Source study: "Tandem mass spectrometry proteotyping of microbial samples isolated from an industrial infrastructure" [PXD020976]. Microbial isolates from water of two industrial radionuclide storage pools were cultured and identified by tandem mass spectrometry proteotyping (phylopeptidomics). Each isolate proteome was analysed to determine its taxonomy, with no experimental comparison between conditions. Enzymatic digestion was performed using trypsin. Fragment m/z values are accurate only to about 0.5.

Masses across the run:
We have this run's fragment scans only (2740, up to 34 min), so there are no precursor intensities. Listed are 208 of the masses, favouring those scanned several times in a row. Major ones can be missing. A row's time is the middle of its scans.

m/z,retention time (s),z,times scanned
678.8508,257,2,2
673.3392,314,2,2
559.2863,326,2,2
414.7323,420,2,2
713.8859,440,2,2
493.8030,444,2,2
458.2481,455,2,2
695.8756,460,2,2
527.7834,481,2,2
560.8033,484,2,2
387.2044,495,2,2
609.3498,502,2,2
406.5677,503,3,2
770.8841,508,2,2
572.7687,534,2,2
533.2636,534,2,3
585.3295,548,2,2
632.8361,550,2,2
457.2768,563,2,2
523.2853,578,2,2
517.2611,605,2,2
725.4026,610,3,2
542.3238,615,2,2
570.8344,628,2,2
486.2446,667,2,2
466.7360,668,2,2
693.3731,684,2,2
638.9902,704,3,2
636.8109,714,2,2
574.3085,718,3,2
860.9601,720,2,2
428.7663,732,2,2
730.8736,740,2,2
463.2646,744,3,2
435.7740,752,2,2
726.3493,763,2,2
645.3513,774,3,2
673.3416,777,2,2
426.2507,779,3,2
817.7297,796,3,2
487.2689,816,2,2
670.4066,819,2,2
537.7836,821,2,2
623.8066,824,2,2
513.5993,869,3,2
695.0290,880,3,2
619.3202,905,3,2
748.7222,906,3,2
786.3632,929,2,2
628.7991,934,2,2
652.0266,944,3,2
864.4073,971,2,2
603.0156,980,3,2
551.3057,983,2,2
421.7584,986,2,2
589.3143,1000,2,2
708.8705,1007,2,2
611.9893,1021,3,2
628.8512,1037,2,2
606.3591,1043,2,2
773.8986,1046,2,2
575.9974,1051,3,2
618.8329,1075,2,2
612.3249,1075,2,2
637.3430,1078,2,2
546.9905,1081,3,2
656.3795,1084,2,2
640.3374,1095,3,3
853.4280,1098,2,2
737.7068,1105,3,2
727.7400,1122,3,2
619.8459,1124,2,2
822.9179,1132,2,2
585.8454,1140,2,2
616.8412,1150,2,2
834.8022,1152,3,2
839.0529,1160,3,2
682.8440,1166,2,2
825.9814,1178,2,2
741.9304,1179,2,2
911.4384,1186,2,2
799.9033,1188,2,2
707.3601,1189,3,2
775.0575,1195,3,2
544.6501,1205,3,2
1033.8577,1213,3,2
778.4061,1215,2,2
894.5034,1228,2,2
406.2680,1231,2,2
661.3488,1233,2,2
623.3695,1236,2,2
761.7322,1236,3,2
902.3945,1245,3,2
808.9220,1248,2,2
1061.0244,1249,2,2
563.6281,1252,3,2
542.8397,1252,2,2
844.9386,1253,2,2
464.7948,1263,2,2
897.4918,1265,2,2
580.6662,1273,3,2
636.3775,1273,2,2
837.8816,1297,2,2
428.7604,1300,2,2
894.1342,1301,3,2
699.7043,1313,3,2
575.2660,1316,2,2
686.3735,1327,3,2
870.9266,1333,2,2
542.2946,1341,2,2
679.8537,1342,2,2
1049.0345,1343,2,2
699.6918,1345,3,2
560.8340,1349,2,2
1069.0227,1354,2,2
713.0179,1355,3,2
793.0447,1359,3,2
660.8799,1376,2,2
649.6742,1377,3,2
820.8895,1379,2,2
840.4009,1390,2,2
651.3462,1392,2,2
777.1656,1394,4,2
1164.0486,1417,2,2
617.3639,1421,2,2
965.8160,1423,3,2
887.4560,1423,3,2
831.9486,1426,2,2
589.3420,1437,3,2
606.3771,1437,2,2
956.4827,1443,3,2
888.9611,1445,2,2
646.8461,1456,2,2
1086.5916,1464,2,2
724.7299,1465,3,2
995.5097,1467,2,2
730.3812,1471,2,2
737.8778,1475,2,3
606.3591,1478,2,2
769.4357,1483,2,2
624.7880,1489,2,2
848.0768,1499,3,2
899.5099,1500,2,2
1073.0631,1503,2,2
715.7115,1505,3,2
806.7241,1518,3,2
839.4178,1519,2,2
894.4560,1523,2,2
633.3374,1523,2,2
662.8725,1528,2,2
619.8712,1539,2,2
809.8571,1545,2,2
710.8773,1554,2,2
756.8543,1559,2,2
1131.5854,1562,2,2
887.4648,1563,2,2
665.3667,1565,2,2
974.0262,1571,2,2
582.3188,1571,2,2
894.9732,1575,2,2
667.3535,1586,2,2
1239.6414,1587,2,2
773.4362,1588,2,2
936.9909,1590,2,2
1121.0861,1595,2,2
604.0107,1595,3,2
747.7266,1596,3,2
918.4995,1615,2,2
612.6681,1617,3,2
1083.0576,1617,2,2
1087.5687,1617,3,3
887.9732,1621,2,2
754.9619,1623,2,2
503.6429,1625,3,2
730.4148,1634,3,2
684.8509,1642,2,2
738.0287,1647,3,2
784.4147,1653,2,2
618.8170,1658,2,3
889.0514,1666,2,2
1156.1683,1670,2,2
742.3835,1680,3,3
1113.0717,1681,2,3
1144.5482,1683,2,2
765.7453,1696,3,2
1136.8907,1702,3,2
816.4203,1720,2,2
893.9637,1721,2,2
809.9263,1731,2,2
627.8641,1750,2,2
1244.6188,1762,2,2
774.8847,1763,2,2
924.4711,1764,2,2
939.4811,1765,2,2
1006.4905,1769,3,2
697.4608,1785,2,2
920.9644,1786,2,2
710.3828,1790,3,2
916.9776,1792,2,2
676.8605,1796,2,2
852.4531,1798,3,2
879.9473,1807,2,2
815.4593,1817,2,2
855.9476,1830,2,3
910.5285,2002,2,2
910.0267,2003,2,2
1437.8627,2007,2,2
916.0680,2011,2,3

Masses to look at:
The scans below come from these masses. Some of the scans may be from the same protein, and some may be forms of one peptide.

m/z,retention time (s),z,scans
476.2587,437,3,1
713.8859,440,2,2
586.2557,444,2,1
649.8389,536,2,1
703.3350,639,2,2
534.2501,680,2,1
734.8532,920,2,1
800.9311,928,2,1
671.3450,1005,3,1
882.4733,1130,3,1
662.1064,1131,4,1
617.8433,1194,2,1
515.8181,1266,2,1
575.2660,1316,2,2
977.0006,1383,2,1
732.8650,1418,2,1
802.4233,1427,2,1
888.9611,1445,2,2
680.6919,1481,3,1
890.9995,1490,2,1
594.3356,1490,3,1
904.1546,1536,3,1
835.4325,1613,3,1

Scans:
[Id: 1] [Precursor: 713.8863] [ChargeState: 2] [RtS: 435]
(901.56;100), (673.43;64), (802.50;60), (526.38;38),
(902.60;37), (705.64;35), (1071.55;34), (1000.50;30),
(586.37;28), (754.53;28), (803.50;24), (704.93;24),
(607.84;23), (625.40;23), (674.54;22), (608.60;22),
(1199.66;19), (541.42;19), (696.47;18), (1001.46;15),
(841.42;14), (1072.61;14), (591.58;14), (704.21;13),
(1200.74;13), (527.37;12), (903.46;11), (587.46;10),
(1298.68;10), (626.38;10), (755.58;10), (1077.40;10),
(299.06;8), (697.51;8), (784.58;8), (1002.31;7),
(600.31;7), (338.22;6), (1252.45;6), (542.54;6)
Matched peaks: 586.37 (y5+); 673.43 (y6+); 802.50 (y7+); 901.56 (y8+); 1000.50 (y9+); 1071.55 (y10+); 1199.66 (y11+); 600.31 (y11++); 1298.68 (y12+); 526.38 (b5+); 625.40 (b6+); 754.53 (b7+); 841.42 (b8+); 784.58 (y7-H2O+); 591.58 (y11-H2O++); 338.22 (b3-H2O+); 704.93 (p-H2O++); 527.37 (b5+ isotope); 587.46 (y5+ isotope); 626.38 (b6+ isotope); 674.54 (y6+ isotope); 755.58 (b7+ isotope); 803.50 (y7+ isotope); 902.60 (y8+ isotope); 1001.46 (y9+ isotope); 1072.61 (y10+ isotope); 1200.74 (y11+ isotope)
Match: KVQAVVESPQGER
Certainty: very high
Competing matches: -
From: Plasma membrane ATPase (LEL_05853, A0A168G8H7, Akanthomyces lecanii)

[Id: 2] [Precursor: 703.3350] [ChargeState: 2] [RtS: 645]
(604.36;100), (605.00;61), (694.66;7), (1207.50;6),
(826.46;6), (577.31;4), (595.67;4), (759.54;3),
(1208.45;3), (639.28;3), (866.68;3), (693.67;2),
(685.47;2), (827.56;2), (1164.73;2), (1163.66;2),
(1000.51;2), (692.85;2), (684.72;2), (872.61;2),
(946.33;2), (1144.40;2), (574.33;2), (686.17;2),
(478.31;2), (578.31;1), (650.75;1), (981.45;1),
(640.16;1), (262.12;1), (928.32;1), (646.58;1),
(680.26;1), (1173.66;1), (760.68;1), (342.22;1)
Matched peaks: 1207.50 (y10+); 604.36 (y10++); 1208.45 (y10+ isotope)
Match: VVPEDM(+15.99)LQTDSR
Certainty: high
Competing matches: -
From: Plasma membrane ATPase (LEL_05853, A0A168G8H7, Akanthomyces lecanii)

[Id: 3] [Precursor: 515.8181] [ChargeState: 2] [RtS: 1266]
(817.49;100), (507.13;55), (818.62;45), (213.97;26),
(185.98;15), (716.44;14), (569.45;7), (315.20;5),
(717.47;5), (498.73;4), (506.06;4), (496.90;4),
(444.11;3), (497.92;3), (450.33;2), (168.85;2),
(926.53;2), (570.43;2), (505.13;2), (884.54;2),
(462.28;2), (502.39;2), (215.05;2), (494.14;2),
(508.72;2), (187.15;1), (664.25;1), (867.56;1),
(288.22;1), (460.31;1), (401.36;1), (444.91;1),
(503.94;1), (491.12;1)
Matched peaks: 569.45 (y5+); 716.44 (y6+); 817.49 (y7+); 213.97 (b2+); 315.20 (b3+); 462.28 (b4+); 884.54 (b8+); 444.11 (b4-H2O+); 185.98 (a2+); 507.13 (p-H2O++); 444.91 (b4-H2O+ isotope); 570.43 (y5+ isotope); 717.47 (y6+ isotope); 818.62 (y7+ isotope)
Match: NVTFPVLLK
Certainty: very high
Competing matches: -
From: Methylcrotonoyl-CoA carboxylase alpha chain (LEL_07275, A0A168FJZ2, Akanthomyces lecanii)

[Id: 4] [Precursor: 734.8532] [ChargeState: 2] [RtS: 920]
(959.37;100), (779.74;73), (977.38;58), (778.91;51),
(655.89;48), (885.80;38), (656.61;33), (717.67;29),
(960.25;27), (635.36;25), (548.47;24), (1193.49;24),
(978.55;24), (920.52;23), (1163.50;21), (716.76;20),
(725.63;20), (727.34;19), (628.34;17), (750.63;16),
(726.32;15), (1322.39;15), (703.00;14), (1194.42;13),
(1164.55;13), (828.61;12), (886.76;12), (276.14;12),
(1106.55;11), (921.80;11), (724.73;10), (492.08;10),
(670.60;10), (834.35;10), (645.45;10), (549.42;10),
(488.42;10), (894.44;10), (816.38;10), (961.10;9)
Matched peaks: 276.14 (y2+); 488.42 (y4+); 635.36 (y5+); 920.52 (y8+); 977.38 (y9+); 1106.55 (y10+); 1163.50 (y11+); 655.89 (y12++); 492.08 (b5+); 834.35 (b9+); 1193.49 (b12+); 1322.39 (b13+); 816.38 (b9-H2O+); 725.63 (p-H2O++); 978.55 (y9+ isotope); 1164.55 (y11+ isotope); 1194.42 (b12+ isotope)
Match: ASFGEGGEVM(+15.99)LVEK
Certainty: very high
Competing matches: -
From: Methylcrotonoyl-CoA carboxylase alpha chain (LEL_07275, A0A168FJZ2, Akanthomyces lecanii)

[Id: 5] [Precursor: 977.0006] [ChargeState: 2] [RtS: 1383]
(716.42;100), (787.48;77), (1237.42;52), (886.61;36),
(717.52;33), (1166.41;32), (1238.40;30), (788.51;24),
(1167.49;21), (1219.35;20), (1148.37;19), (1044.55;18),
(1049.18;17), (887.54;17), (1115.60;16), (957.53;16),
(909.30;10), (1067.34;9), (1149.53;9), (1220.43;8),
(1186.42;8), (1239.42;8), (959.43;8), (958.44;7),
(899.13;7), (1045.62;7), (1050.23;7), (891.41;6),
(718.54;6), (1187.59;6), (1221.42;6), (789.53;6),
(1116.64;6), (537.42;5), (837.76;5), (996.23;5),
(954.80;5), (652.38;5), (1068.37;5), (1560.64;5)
Matched peaks: 716.42 (y6+); 787.48 (y7+); 886.61 (y8+); 957.53 (y9+); 1044.55 (y10+); 1115.60 (y11+); 909.30 (b9+); 996.23 (b10+); 1067.34 (b11+); 1166.41 (b12+); 1237.42 (b13+); 1560.64 (b16+); 891.41 (b9-H2O+); 1148.37 (b12-H2O+); 1219.35 (b13-H2O+); 717.52 (y6+ isotope); 788.51 (y7+ isotope); 887.54 (y8+ isotope); 958.44 (y9+ isotope); 1045.62 (y10+ isotope); 1068.37 (b11+ isotope); 1116.64 (y11+ isotope); 1149.53 (b12-H2O+ isotope); 1167.49 (b12+ isotope); 1220.43 (b13-H2O+ isotope); 1238.40 (b13+ isotope)
Match: YATC(+57.02)SALAASAVAPLLM(+15.99)AR
Certainty: high
Competing matches: -
From: 60S ribosomal protein L4 (LEL_04160, A0A168H5P1, Akanthomyces lecanii)

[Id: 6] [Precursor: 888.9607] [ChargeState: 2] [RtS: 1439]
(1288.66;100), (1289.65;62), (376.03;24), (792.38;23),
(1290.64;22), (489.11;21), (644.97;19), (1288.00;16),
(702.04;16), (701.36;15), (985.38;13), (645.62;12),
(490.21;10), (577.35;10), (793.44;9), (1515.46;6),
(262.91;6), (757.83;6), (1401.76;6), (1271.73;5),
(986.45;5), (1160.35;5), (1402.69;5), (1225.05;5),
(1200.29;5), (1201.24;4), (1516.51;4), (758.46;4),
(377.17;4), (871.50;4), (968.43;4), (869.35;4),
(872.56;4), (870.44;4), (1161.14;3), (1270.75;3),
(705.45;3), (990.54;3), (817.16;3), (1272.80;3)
Matched peaks: 577.35 (y5+); 705.45 (y6+); 792.38 (y7+); 990.54 (y9+); 1288.66 (y12+); 644.97 (y12++); 1401.76 (y13+); 701.36 (y13++); 757.83 (y14++); 262.91 (b2+); 376.03 (b3+); 489.11 (b4+); 985.38 (b9+); 1271.73 (y12-NH3+); 869.35 (b8-NH3+); 968.43 (b9-NH3+); 377.17 (b3+ isotope); 793.44 (y7+ isotope); 986.45 (b9+ isotope); 1272.80 (y12-NH3+ isotope); 1289.65 (y12+ isotope)
Match: DFLLPSNVVSQSDLSR
Certainty: very high
Competing matches: -
From: 60S ribosomal protein L4 (LEL_04160, A0A168H5P1, Akanthomyces lecanii)

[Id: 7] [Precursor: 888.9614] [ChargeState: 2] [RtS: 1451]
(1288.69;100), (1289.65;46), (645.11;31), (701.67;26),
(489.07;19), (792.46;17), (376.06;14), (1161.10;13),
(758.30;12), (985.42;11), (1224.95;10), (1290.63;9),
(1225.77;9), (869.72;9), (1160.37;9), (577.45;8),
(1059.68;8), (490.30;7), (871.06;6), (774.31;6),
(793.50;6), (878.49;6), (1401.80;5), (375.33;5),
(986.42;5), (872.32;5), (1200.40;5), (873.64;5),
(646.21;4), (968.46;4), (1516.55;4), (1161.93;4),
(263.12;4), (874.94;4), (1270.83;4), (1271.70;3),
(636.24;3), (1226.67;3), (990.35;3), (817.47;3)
The same precursor as scan 6 and at about the same time. Shared peaks include scan 6's b9+, y5+, y7+, y12+, y12++, y13+, y13++ and y14++.
Matched peaks: 375.33 (y3+); 577.45 (y5+); 792.46 (y7+); 1288.69 (y12+); 645.11 (y12++); 1401.80 (y13+); 701.67 (y13++); 758.30 (y14++); 263.12 (b2+); 376.06 (b3+); 489.07 (b4+); 985.42 (b9+); 774.31 (y7-H2O+); 873.64 (y8-H2O+); 968.46 (b9-NH3+); 793.50 (y7+ isotope); 986.42 (b9+ isotope); 1289.65 (y12+ isotope)
Match: DFLLPSNVVSQSDLSR
Certainty: very high
Competing matches: -
From: 60S ribosomal protein L4 (LEL_04160, A0A168H5P1, Akanthomyces lecanii)

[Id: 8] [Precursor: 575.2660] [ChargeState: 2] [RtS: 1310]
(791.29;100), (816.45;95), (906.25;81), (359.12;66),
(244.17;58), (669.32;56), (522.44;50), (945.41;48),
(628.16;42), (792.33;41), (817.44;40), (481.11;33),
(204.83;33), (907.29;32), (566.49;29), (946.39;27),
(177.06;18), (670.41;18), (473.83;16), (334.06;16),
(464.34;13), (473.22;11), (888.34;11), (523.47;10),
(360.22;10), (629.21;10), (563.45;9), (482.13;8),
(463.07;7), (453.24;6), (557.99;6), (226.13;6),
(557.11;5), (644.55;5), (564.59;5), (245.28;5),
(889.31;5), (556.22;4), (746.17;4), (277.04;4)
Matched peaks: no assignments
Match: none found

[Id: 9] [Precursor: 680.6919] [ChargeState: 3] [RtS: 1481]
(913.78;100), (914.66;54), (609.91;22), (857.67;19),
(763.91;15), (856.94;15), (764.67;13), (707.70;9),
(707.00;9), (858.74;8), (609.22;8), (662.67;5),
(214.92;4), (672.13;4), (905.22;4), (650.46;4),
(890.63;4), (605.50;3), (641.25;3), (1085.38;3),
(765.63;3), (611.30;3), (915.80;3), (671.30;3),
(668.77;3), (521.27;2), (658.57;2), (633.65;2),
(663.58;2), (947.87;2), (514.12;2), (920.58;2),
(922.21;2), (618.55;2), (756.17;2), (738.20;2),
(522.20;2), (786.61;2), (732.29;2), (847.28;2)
Matched peaks: 707.00 (y13++); 763.91 (y14++); 856.94 (y15++); 913.78 (y16++); 609.22 (y16+++); 514.12 (b4+); 611.30 (b5-NH3+); 707.70 (b13-H2O++)
Match: TILWNGPAGVFEFDKFAK
Certainty: high
Competing matches: -
From: Phosphoglycerate kinase (LEL_08822, A0A168DV00, Akanthomyces lecanii)

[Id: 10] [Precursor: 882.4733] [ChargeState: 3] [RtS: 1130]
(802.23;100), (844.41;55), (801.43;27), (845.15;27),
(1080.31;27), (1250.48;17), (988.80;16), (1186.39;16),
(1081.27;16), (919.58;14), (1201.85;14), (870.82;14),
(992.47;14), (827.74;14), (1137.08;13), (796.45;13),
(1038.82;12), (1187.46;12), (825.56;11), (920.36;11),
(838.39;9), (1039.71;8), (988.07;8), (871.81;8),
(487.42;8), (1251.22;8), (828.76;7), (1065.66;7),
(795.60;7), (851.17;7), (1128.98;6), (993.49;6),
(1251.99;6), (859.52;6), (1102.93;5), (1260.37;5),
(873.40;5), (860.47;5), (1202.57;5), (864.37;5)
Matched peaks: 487.42 (y4+); 1065.66 (y9+); 827.74 (y15++); 919.58 (y17++); 988.07 (y18++); 1038.82 (y19++); 1102.93 (y21++); 1201.85 (y23++); 844.41 (y25+++); 992.47 (b11+); 1080.31 (b22++); 1137.08 (b23++); 1186.39 (b24++); 1250.48 (b25++); 838.39 (y7-NH3+ or y25-H2O+++); 993.49 (b11+ isotope)
Match: DGAPTGATHAIPAVFSSPIRPDIVQK
Certainty: high
Competing matches: -
From: 60S ribosomal protein L4 (LEL_04160, A0A168H5P1, Akanthomyces lecanii)

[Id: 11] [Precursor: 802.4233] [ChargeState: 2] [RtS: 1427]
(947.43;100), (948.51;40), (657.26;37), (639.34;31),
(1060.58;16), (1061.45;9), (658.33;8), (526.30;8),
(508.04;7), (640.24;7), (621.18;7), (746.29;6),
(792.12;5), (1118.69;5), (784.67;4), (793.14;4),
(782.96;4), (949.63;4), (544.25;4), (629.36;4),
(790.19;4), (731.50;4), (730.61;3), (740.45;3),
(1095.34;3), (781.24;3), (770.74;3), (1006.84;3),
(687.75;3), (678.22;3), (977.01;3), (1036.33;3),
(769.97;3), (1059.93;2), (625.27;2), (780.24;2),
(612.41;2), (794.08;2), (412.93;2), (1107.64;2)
Matched peaks: 625.27 (y4+); 947.43 (y7+); 1060.58 (y8+); 544.25 (b5+); 657.26 (b6+); 526.30 (b5-H2O+); 639.34 (b6-H2O+); 629.36 (a6+); 640.24 (b6-H2O+ isotope); 658.33 (b6+ isotope); 948.51 (y7+ isotope); 1061.45 (y8+ isotope)
Match: TELSLLPPQWYEK
Certainty: high
Competing matches: -
From: Methylcrotonoyl-CoA carboxylase alpha chain (LEL_07275, A0A168FJZ2, Akanthomyces lecanii)

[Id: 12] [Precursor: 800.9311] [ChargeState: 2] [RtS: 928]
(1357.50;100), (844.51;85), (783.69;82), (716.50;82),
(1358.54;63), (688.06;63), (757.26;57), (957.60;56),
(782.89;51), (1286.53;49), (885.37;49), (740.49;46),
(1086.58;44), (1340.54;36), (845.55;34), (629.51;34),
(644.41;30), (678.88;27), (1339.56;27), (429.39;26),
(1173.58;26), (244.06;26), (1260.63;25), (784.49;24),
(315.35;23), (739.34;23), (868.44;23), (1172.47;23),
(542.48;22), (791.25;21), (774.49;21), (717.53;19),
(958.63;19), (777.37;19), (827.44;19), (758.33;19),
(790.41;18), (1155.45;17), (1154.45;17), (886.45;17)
Matched peaks: 244.06 (y2+); 315.35 (y3+); 429.39 (y4+); 542.48 (y5+); 629.51 (y6+); 716.50 (y7+); 844.51 (y8+); 957.60 (y9+); 1086.58 (y10+); 1173.58 (y11+); 1260.63 (y12+); 688.06 (y13++); 644.41 (b6+); 757.26 (b7+); 885.37 (b8+); 1172.47 (b11+); 1286.53 (b12+); 1357.50 (b13+); 827.44 (y8-NH3+); 678.88 (y13-H2O++); 739.34 (b7-H2O+); 868.44 (b8-NH3+); 1154.45 (b11-H2O+); 1339.56 (b13-H2O+); 1155.45 (b11-NH3+ or y11-H2O+); 717.53 (y7+ isotope); 758.33 (b7+ isotope); 845.55 (y8+ isotope); 886.45 (b8+ isotope); 958.63 (y9+ isotope); 1358.54 (b13+ isotope)
Match: LINSSEIQSSLNAPK
Certainty: very high
Competing matches: -
From: 60S ribosomal protein L4 (LEL_04160, A0A168H5P1, Akanthomyces lecanii)

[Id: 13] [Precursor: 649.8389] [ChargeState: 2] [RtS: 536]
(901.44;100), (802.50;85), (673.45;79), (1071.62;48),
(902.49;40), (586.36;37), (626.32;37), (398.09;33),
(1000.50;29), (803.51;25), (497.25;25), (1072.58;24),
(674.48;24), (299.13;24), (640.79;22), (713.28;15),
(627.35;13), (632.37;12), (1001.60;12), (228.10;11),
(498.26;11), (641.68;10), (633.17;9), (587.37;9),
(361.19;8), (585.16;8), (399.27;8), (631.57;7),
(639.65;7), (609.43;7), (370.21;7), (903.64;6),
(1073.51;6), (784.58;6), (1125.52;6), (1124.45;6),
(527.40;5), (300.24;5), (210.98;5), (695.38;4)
Against scan 1, this peptide measures about 128.09 Da lighter. The peaks in common include scan 1's y5+, y6+, y7+, y8+, y9+ and y10+. Moved by the same mass: scan 1's b5+ to 398.09 (b4+ here), b6+ to 497.25 (b5+ here), b7+ to 626.32 (b6+ here), b8+ to 713.28 (b7+ here).
Matched peaks: 361.19 (y3+); 586.36 (y5+); 673.45 (y6+); 802.50 (y7+); 901.44 (y8+); 1000.50 (y9+); 1071.62 (y10+); 228.10 (b2+); 299.13 (b3+); 398.09 (b4+); 497.25 (b5+); 626.32 (b6+); 713.28 (b7+); 1124.45 (b11+); 527.40 (y10-H2O++); 210.98 (b2-NH3+); 609.43 (b6-NH3+); 695.38 (b7-H2O+); 370.21 (a4+); 640.79 (p-H2O++); 399.27 (b4+ isotope); 498.26 (b5+ isotope); 587.37 (y5+ isotope); 627.35 (b6+ isotope); 674.48 (y6+ isotope); 803.51 (y7+ isotope); 902.49 (y8+ isotope); 1001.60 (y9+ isotope); 1072.58 (y10+ isotope)
Match: VQAVVESPQGER
Certainty: very high
Competing matches: -
From: Plasma membrane ATPase (LEL_05853, A0A168G8H7, Akanthomyces lecanii)

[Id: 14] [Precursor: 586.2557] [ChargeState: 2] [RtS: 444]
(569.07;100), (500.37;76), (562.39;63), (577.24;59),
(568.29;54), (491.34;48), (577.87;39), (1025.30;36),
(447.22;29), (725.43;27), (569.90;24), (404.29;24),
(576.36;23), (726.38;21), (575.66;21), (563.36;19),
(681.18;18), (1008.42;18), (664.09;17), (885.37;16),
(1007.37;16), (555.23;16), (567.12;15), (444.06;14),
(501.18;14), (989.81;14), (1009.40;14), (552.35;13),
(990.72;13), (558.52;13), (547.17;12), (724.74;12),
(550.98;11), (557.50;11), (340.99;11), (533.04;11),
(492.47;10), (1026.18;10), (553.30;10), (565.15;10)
Matched peaks: 404.29 (y4+); 491.34 (y5+); 562.39 (y6+); 725.43 (y7+); 885.37 (y8+); 500.37 (y9++); 447.22 (b4+); 681.18 (b6+); 1025.30 (b10+); 1007.37 (b10-H2O+); 1008.42 (b10-NH3+); 577.24 (p-H2O++); 492.47 (y5+ isotope); 563.36 (y6+ isotope); 1009.40 (b10-NH3+ isotope); 1026.18 (b10+ isotope)
Match: GDNC(+57.02)YASSAVK
Certainty: very high
Competing matches: -
From: Plasma membrane ATPase (LEL_05853, A0A168G8H7, Akanthomyces lecanii)

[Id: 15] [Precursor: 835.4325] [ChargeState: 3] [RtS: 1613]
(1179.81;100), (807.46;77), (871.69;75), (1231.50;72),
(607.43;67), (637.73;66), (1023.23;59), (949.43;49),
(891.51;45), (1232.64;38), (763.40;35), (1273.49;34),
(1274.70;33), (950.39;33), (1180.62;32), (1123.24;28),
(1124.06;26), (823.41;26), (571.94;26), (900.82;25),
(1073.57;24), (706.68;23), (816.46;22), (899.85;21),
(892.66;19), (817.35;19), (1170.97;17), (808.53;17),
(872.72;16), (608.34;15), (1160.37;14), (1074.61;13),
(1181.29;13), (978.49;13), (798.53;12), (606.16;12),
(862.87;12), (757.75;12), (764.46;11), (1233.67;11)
Matched peaks: 607.43 (y5+); 763.40 (y7+); 891.51 (y9+); 1273.49 (y13+); 637.73 (y13++); 1073.57 (b10+); 1231.50 (b12+); 757.75 (b15++); 807.46 (b16++); 871.69 (b18++); 899.85 (b19++); 949.43 (b20++); 1023.23 (b21++); 1123.24 (b23++); 1179.81 (b24++); 816.46 (y8-H2O+); 798.53 (b16-H2O++); 608.34 (y5+ isotope); 764.46 (y7+ isotope); 892.66 (y9+ isotope); 1074.61 (b10+ isotope); 1232.64 (b12+ isotope)
Match: VPALGYGTWQSAPGEVGAGVFEALK
Certainty: high
Competing matches: -
From: Aldehyde reductase I (LEL_02259, A0A162K995, Akanthomyces lecanii)

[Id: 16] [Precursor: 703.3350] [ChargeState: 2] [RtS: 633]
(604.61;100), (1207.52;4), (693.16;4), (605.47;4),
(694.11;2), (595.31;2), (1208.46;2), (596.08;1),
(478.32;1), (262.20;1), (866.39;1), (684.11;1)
Matched peaks: 262.20 (y2+); 478.32 (y4+); 1207.52 (y10+); 604.61 (y10++); 1208.46 (y10+ isotope)
Match: VVPEDM(+15.99)LQTDSR
Certainty: high
Competing matches: -
From: Plasma membrane ATPase (LEL_05853, A0A168G8H7, Akanthomyces lecanii)

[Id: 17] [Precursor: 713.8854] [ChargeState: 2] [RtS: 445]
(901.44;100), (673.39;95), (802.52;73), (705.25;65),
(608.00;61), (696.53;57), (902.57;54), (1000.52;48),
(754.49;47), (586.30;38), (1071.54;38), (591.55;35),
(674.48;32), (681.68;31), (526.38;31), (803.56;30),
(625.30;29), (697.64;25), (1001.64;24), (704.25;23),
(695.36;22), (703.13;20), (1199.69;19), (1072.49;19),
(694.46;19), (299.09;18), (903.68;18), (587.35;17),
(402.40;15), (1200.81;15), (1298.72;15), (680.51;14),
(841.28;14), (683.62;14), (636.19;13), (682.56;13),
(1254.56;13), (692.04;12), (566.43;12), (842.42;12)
The same precursor as scan 1 and at about the same time. Shared peaks include that scan's y5+, y6+, y7+, y8+, y9+, y10+, y11+ and y12+.
Matched peaks: 586.30 (y5+); 673.39 (y6+); 802.52 (y7+); 901.44 (y8+); 1000.52 (y9+); 1071.54 (y10+); 1199.69 (y11+); 1298.72 (y12+); 526.38 (b5+); 625.30 (b6+); 754.49 (b7+); 705.25 (p-H2O++); 587.35 (y5+ isotope); 674.48 (y6+ isotope); 803.56 (y7+ isotope); 902.57 (y8+ isotope); 1001.64 (y9+ isotope); 1072.49 (y10+ isotope); 1200.81 (y11+ isotope)
Match: KVQAVVESPQGER
Certainty: very high
Competing matches: -
From: Plasma membrane ATPase (LEL_05853, A0A168G8H7, Akanthomyces lecanii)

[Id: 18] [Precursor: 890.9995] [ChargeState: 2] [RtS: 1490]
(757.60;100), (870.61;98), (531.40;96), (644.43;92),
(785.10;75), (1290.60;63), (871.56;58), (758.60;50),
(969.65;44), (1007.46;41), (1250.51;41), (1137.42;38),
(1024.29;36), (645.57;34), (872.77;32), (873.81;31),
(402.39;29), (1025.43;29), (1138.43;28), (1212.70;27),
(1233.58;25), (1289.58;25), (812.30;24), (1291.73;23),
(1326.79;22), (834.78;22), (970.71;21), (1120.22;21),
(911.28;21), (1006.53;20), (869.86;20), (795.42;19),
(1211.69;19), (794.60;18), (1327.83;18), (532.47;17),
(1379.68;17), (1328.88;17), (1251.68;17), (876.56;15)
Matched peaks: 402.39 (y3+); 531.40 (y4+); 644.43 (y5+); 757.60 (y6+); 870.61 (y7+); 969.65 (y8+); 1211.69 (y11+); 1326.79 (y12+); 785.10 (y15++); 834.78 (y16++); 812.30 (b9+); 911.28 (b10+); 1250.51 (b13+); 1379.68 (b14+); 794.60 (b9-H2O+); 795.42 (b9-NH3+); 1006.53 (b11-H2O+); 532.47 (y4+ isotope); 645.57 (y5+ isotope); 758.60 (y6+ isotope); 871.56 (y7+ isotope); 970.71 (y8+ isotope); 1251.68 (b13+ isotope); 1327.83 (y12+ isotope)
Match: IVNGADNGAVILLENLR
Certainty: very high
Competing matches: -
From: Phosphoglycerate kinase (LEL_08822, A0A168DV00, Akanthomyces lecanii)

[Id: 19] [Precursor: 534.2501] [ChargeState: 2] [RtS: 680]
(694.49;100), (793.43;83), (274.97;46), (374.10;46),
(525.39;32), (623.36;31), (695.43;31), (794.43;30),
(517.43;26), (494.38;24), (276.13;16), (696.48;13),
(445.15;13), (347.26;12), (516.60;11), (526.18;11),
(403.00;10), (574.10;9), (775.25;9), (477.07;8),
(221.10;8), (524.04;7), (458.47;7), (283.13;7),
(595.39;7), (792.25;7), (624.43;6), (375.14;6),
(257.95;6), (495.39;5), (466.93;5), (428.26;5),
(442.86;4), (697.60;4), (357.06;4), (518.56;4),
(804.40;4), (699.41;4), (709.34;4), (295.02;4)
Matched peaks: 347.26 (y3+); 494.38 (y4+); 623.36 (y5+); 694.49 (y6+); 793.43 (y7+); 274.97 (b2+); 374.10 (b3+); 445.15 (b4+); 574.10 (b5+); 792.25 (b7+); 257.95 (b2-NH3+); 357.06 (b3-NH3+); 428.26 (b4-NH3+); 775.25 (b7-NH3+); 477.07 (y8++ or y4-NH3+); 525.39 (p-H2O++); 375.14 (b3+ isotope); 495.39 (y4+ isotope); 624.43 (y5+ isotope); 695.43 (y6+ isotope); 794.43 (y7+ isotope)
Match: NC(+57.02)VAEFATR
Certainty: very high
Competing matches: -
From: Plasma membrane ATPase (LEL_05853, A0A168G8H7, Akanthomyces lecanii)

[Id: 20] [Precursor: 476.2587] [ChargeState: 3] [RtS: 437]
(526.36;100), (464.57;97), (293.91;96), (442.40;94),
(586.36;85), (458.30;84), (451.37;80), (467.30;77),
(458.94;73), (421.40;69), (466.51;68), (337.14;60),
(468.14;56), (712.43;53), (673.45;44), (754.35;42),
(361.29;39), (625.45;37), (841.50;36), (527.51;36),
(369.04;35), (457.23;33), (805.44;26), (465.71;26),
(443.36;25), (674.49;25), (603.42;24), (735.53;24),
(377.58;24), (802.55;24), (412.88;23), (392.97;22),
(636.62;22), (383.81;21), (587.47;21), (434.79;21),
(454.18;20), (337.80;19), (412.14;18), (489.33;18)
Same neutral mass as scan 17, at another charge and at about the same time. The peaks in common include scan 17's b5+, b6+, y5+, y6+ and y7+.
Matched peaks: 361.29 (y3+); 489.33 (y4+); 586.36 (y5+); 673.45 (y6+); 337.14 (y6++); 802.55 (y7+); 451.37 (y8++); 526.36 (b5+); 625.45 (b6+); 377.58 (b7++); 841.50 (b8+); 421.40 (b8++); 392.97 (y7-H2O++); 527.51 (b5+ isotope); 587.47 (y5+ isotope); 674.49 (y6+ isotope)
Match: KVQAVVESPQGER
Certainty: very high
Competing matches: -
From: Plasma membrane ATPase (LEL_05853, A0A168G8H7, Akanthomyces lecanii)

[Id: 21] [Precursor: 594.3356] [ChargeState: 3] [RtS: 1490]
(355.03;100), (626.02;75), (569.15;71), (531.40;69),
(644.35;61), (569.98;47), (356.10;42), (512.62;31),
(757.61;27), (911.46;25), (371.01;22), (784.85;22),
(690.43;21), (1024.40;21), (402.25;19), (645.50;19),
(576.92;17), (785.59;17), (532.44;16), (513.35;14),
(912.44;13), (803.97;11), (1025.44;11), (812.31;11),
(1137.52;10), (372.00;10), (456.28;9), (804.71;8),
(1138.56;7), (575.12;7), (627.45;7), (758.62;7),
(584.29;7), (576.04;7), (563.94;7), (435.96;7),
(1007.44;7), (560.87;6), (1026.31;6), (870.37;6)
Same neutral mass as scan 18, in a different charge state and at about the same time. Shared peaks include that scan's b9+, b10+, y3+, y4+, y5+, y6+, y7+ and y15++.
Matched peaks: 402.25 (y3+); 531.40 (y4+); 644.35 (y5+); 757.61 (y6+); 870.37 (y7+); 435.96 (y7++); 784.85 (y15++); 371.01 (b8++); 812.31 (b9+); 911.46 (b10+); 456.28 (b10++); 1024.40 (b11+); 512.62 (b11++); 1137.52 (b12+); 569.15 (b12++); 626.02 (b13++); 803.97 (b16++); 627.45 (y5-NH3+); 1007.44 (b11-NH3+); 690.43 (b14++ or y13-H2O++); 532.44 (y4+ isotope); 645.50 (y5+ isotope); 758.62 (y6+ isotope); 912.44 (b10+ isotope); 1025.44 (b11+ isotope); 1138.56 (b12+ isotope)
Match: IVNGADNGAVILLENLR
Certainty: very high
Competing matches: -
From: Phosphoglycerate kinase (LEL_08822, A0A168DV00, Akanthomyces lecanii)

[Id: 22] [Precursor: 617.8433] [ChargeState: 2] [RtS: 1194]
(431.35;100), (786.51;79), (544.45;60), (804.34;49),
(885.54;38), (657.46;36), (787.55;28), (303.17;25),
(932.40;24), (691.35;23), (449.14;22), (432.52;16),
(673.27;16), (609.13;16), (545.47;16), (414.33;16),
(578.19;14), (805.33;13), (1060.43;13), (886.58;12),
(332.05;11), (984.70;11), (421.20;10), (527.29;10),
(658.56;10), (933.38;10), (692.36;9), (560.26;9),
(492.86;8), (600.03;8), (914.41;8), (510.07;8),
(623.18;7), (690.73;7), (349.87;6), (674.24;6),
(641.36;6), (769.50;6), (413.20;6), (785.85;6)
Matched peaks: 303.17 (y2+); 431.35 (y3+); 544.45 (y4+); 657.46 (y5+); 786.51 (y6+); 885.54 (y7+); 984.70 (y8+); 492.86 (y8++); 449.14 (b4+); 578.19 (b5+); 691.35 (b6+); 804.34 (b7+); 932.40 (b8+); 1060.43 (b9+); 413.20 (y3-H2O+); 414.33 (y3-NH3+); 769.50 (y6-NH3+); 332.05 (b3-H2O+); 560.26 (b5-H2O+); 673.27 (b6-H2O+); 914.41 (b8-H2O+); 421.20 (a4+); 527.29 (y4-NH3+ or y9-H2O++); 609.13 (p-H2O++); 432.52 (y3+ isotope); 545.47 (y4+ isotope); 658.56 (y5+ isotope); 674.24 (b6-H2O+ isotope); 692.36 (b6+ isotope); 787.55 (y6+ isotope); 805.33 (b7+ isotope); 886.58 (y7+ isotope); 933.38 (b8+ isotope)
Match: YSVVEILQQR
Certainty: very high
Competing matches: -
From: Plasma membrane ATPase (LEL_05853, A0A168G8H7, Akanthomyces lecanii)

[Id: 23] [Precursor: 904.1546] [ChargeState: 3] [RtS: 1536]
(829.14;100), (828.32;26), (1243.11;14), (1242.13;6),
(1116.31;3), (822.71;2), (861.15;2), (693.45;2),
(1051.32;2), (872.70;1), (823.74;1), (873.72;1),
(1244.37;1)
Matched peaks: 1242.13 (y24++); 828.32 (y24+++)
Match: NIPGVETC(+57.02)PVNALNLLQLAPGGHLGR
Certainty: low
Competing matches: -
From: 60S ribosomal protein L4 (LEL_04160, A0A168H5P1, Akanthomyces lecanii), if the peptide is right

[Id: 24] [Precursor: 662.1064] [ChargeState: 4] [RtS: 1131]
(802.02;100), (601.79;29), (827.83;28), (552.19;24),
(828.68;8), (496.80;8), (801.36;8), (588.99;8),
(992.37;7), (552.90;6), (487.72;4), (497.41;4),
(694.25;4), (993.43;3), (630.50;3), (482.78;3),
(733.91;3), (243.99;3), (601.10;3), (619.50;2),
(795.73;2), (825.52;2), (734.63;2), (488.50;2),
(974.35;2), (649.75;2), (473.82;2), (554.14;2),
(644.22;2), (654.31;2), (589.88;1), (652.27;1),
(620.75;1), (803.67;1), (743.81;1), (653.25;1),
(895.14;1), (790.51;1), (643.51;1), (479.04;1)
Matched peaks: 243.99 (b3+); 992.37 (b11+); 496.80 (b11++); 630.50 (b14++); 552.19 (b7-H2O+ or y15+++); 827.83 (y15++ or b25-H2O+++); 993.43 (b11+ isotope)
Match: DGAPTGATHAIPAVFSSPIRPDIVQK
Certainty: high
Competing matches: -
From: 60S ribosomal protein L4 (LEL_04160, A0A168H5P1, Akanthomyces lecanii)

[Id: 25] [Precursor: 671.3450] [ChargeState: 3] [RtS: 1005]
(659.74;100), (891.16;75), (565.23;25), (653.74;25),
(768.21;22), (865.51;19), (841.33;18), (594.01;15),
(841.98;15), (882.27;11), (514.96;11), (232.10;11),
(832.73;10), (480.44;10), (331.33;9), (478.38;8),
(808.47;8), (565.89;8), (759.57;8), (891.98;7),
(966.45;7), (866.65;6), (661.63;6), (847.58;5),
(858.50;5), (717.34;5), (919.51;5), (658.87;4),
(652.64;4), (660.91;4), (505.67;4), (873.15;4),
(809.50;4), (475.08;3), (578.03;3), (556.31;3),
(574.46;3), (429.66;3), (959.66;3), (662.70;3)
Matched peaks: 232.10 (y2+); 331.33 (y3+); 478.38 (y4+); 808.47 (y7+); 865.51 (y8+); 966.45 (y9+); 578.03 (y11++); 759.57 (b7+); 858.50 (b8+); 959.66 (b9+); 480.44 (b9++); 574.46 (b11++); 768.21 (b15++); 891.16 (b17++); 847.58 (y8-H2O+); 514.96 (b10-H2O++); 594.01 (b12-H2O++); 832.73 (b16-H2O++); 882.27 (b17-H2O++); 809.50 (y7+ isotope); 866.65 (y8+ isotope)
Match: RGEAFVVVTSTGDNTFVGR
Certainty: very high
Competing matches: -
From: Plasma membrane ATPase (LEL_05853, A0A168G8H7, Akanthomyces lecanii)

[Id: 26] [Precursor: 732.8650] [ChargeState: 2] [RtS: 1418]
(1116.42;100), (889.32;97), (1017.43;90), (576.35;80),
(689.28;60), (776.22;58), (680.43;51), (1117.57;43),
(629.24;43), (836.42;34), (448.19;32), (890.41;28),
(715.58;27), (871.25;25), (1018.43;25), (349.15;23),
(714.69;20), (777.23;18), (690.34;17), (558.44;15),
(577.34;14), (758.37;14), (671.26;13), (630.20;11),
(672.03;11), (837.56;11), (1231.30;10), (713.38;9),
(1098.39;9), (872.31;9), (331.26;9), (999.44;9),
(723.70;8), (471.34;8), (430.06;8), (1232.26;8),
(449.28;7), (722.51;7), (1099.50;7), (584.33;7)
Matched peaks: 349.15 (y3+); 448.19 (y4+); 576.35 (y5+); 689.28 (y6+); 836.42 (y7+); 558.44 (b5+); 629.24 (b6+); 776.22 (b7+); 889.32 (b8+); 1017.43 (b9+); 1116.42 (b10+); 430.06 (y4-H2O+); 671.26 (y6-H2O+); 758.37 (b7-H2O+); 871.25 (b8-H2O+); 999.44 (b9-H2O+); 1098.39 (b10-H2O+); 723.70 (p-H2O++); 449.28 (y4+ isotope); 577.34 (y5+ isotope); 630.20 (b6+ isotope); 690.34 (y6+ isotope); 777.23 (b7+ isotope); 837.56 (y7+ isotope); 872.31 (b8-H2O+ isotope); 890.41 (b8+ isotope); 1018.43 (b9+ isotope); 1117.57 (b10+ isotope)
Match: IVTEDAFLQVDQS
Certainty: very high
Competing matches: -
From: Plasma membrane ATPase (LEL_05853, A0A168G8H7, Akanthomyces lecanii)

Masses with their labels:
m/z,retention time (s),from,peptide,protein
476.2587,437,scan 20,KVQAVVESPQGER,Plasma membrane ATPase (A0A168G8H7)
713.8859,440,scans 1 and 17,KVQAVVESPQGER,Plasma membrane ATPase (A0A168G8H7)
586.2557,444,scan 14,GDNC(+57.02)YASSAVK,Plasma membrane ATPase (A0A168G8H7)
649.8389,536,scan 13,VQAVVESPQGER,Plasma membrane ATPase (A0A168G8H7)
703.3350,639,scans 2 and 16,VVPEDM(+15.99)LQTDSR,Plasma membrane ATPase (A0A168G8H7)
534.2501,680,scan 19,NC(+57.02)VAEFATR,Plasma membrane ATPase (A0A168G8H7)
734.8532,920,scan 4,ASFGEGGEVM(+15.99)LVEK,Methylcrotonoyl-CoA carboxylase alpha chain (A0A168FJZ2)
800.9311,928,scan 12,LINSSEIQSSLNAPK,60S ribosomal protein L4 (A0A168H5P1)
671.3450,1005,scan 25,RGEAFVVVTSTGDNTFVGR,Plasma membrane ATPase (A0A168G8H7)
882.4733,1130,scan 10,DGAPTGATHAIPAVFSSPIRPDIVQK,60S ribosomal protein L4 (A0A168H5P1)
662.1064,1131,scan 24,DGAPTGATHAIPAVFSSPIRPDIVQK,60S ribosomal protein L4 (A0A168H5P1)
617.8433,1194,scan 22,YSVVEILQQR,Plasma membrane ATPase (A0A168G8H7)
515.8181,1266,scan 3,NVTFPVLLK,Methylcrotonoyl-CoA carboxylase alpha chain (A0A168FJZ2)
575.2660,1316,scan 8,unlabelled,-
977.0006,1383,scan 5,YATC(+57.02)SALAASAVAPLLM(+15.99)AR,60S ribosomal protein L4 (A0A168H5P1)
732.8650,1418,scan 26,IVTEDAFLQVDQS,Plasma membrane ATPase (A0A168G8H7)
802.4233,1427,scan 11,TELSLLPPQWYEK,Methylcrotonoyl-CoA carboxylase alpha chain (A0A168FJZ2)
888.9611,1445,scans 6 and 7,DFLLPSNVVSQSDLSR,60S ribosomal protein L4 (A0A168H5P1)
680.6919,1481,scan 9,TILWNGPAGVFEFDKFAK,Phosphoglycerate kinase (A0A168DV00)
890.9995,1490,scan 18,IVNGADNGAVILLENLR,Phosphoglycerate kinase (A0A168DV00)
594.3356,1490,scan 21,IVNGADNGAVILLENLR,Phosphoglycerate kinase (A0A168DV00)
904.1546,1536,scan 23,NIPGVETC(+57.02)PVNALNLLQLAPGGHLGR (uncertain),"60S ribosomal protein L4 (A0A168H5P1), if the peptide is right"
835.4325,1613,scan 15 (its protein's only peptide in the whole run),VPALGYGTWQSAPGEVGAGVFEALK,Aldehyde reductase I (A0A162K995) (rests on one peptide)

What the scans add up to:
- Scans 1, 2, 13, 14, 16, 17, 19, 20, 22, 25 and 26: 8 peptides of Plasma membrane ATPase (LEL_05853, A0A168G8H7, Akanthomyces lecanii). These scans cover residues 86-97, 228-240, 254-283, 469-481, 512-520 and 628-637 of its 933 residues.
- Scans 3, 4 and 11: 3 peptides of Methylcrotonoyl-CoA carboxylase alpha chain (LEL_07275, A0A168FJZ2, Akanthomyces lecanii). These scans cover residues 177-185, 217-230 and 624-636 of its 720 residues.
- Scans 5, 6, 7, 10, 12 and 24: 4 peptides of 60S ribosomal protein L4 (LEL_04160, A0A168H5P1, Akanthomyces lecanii). These scans cover residues 13-38, 121-139 and 281-311 of its 352 residues. Scan 23 may belong here too.
- Scans 9, 18 and 21: 2 peptides of Phosphoglycerate kinase (LEL_08822, A0A168DV00, Akanthomyces lecanii). These scans cover residues 106-122 and 332-349 of its 416 residues.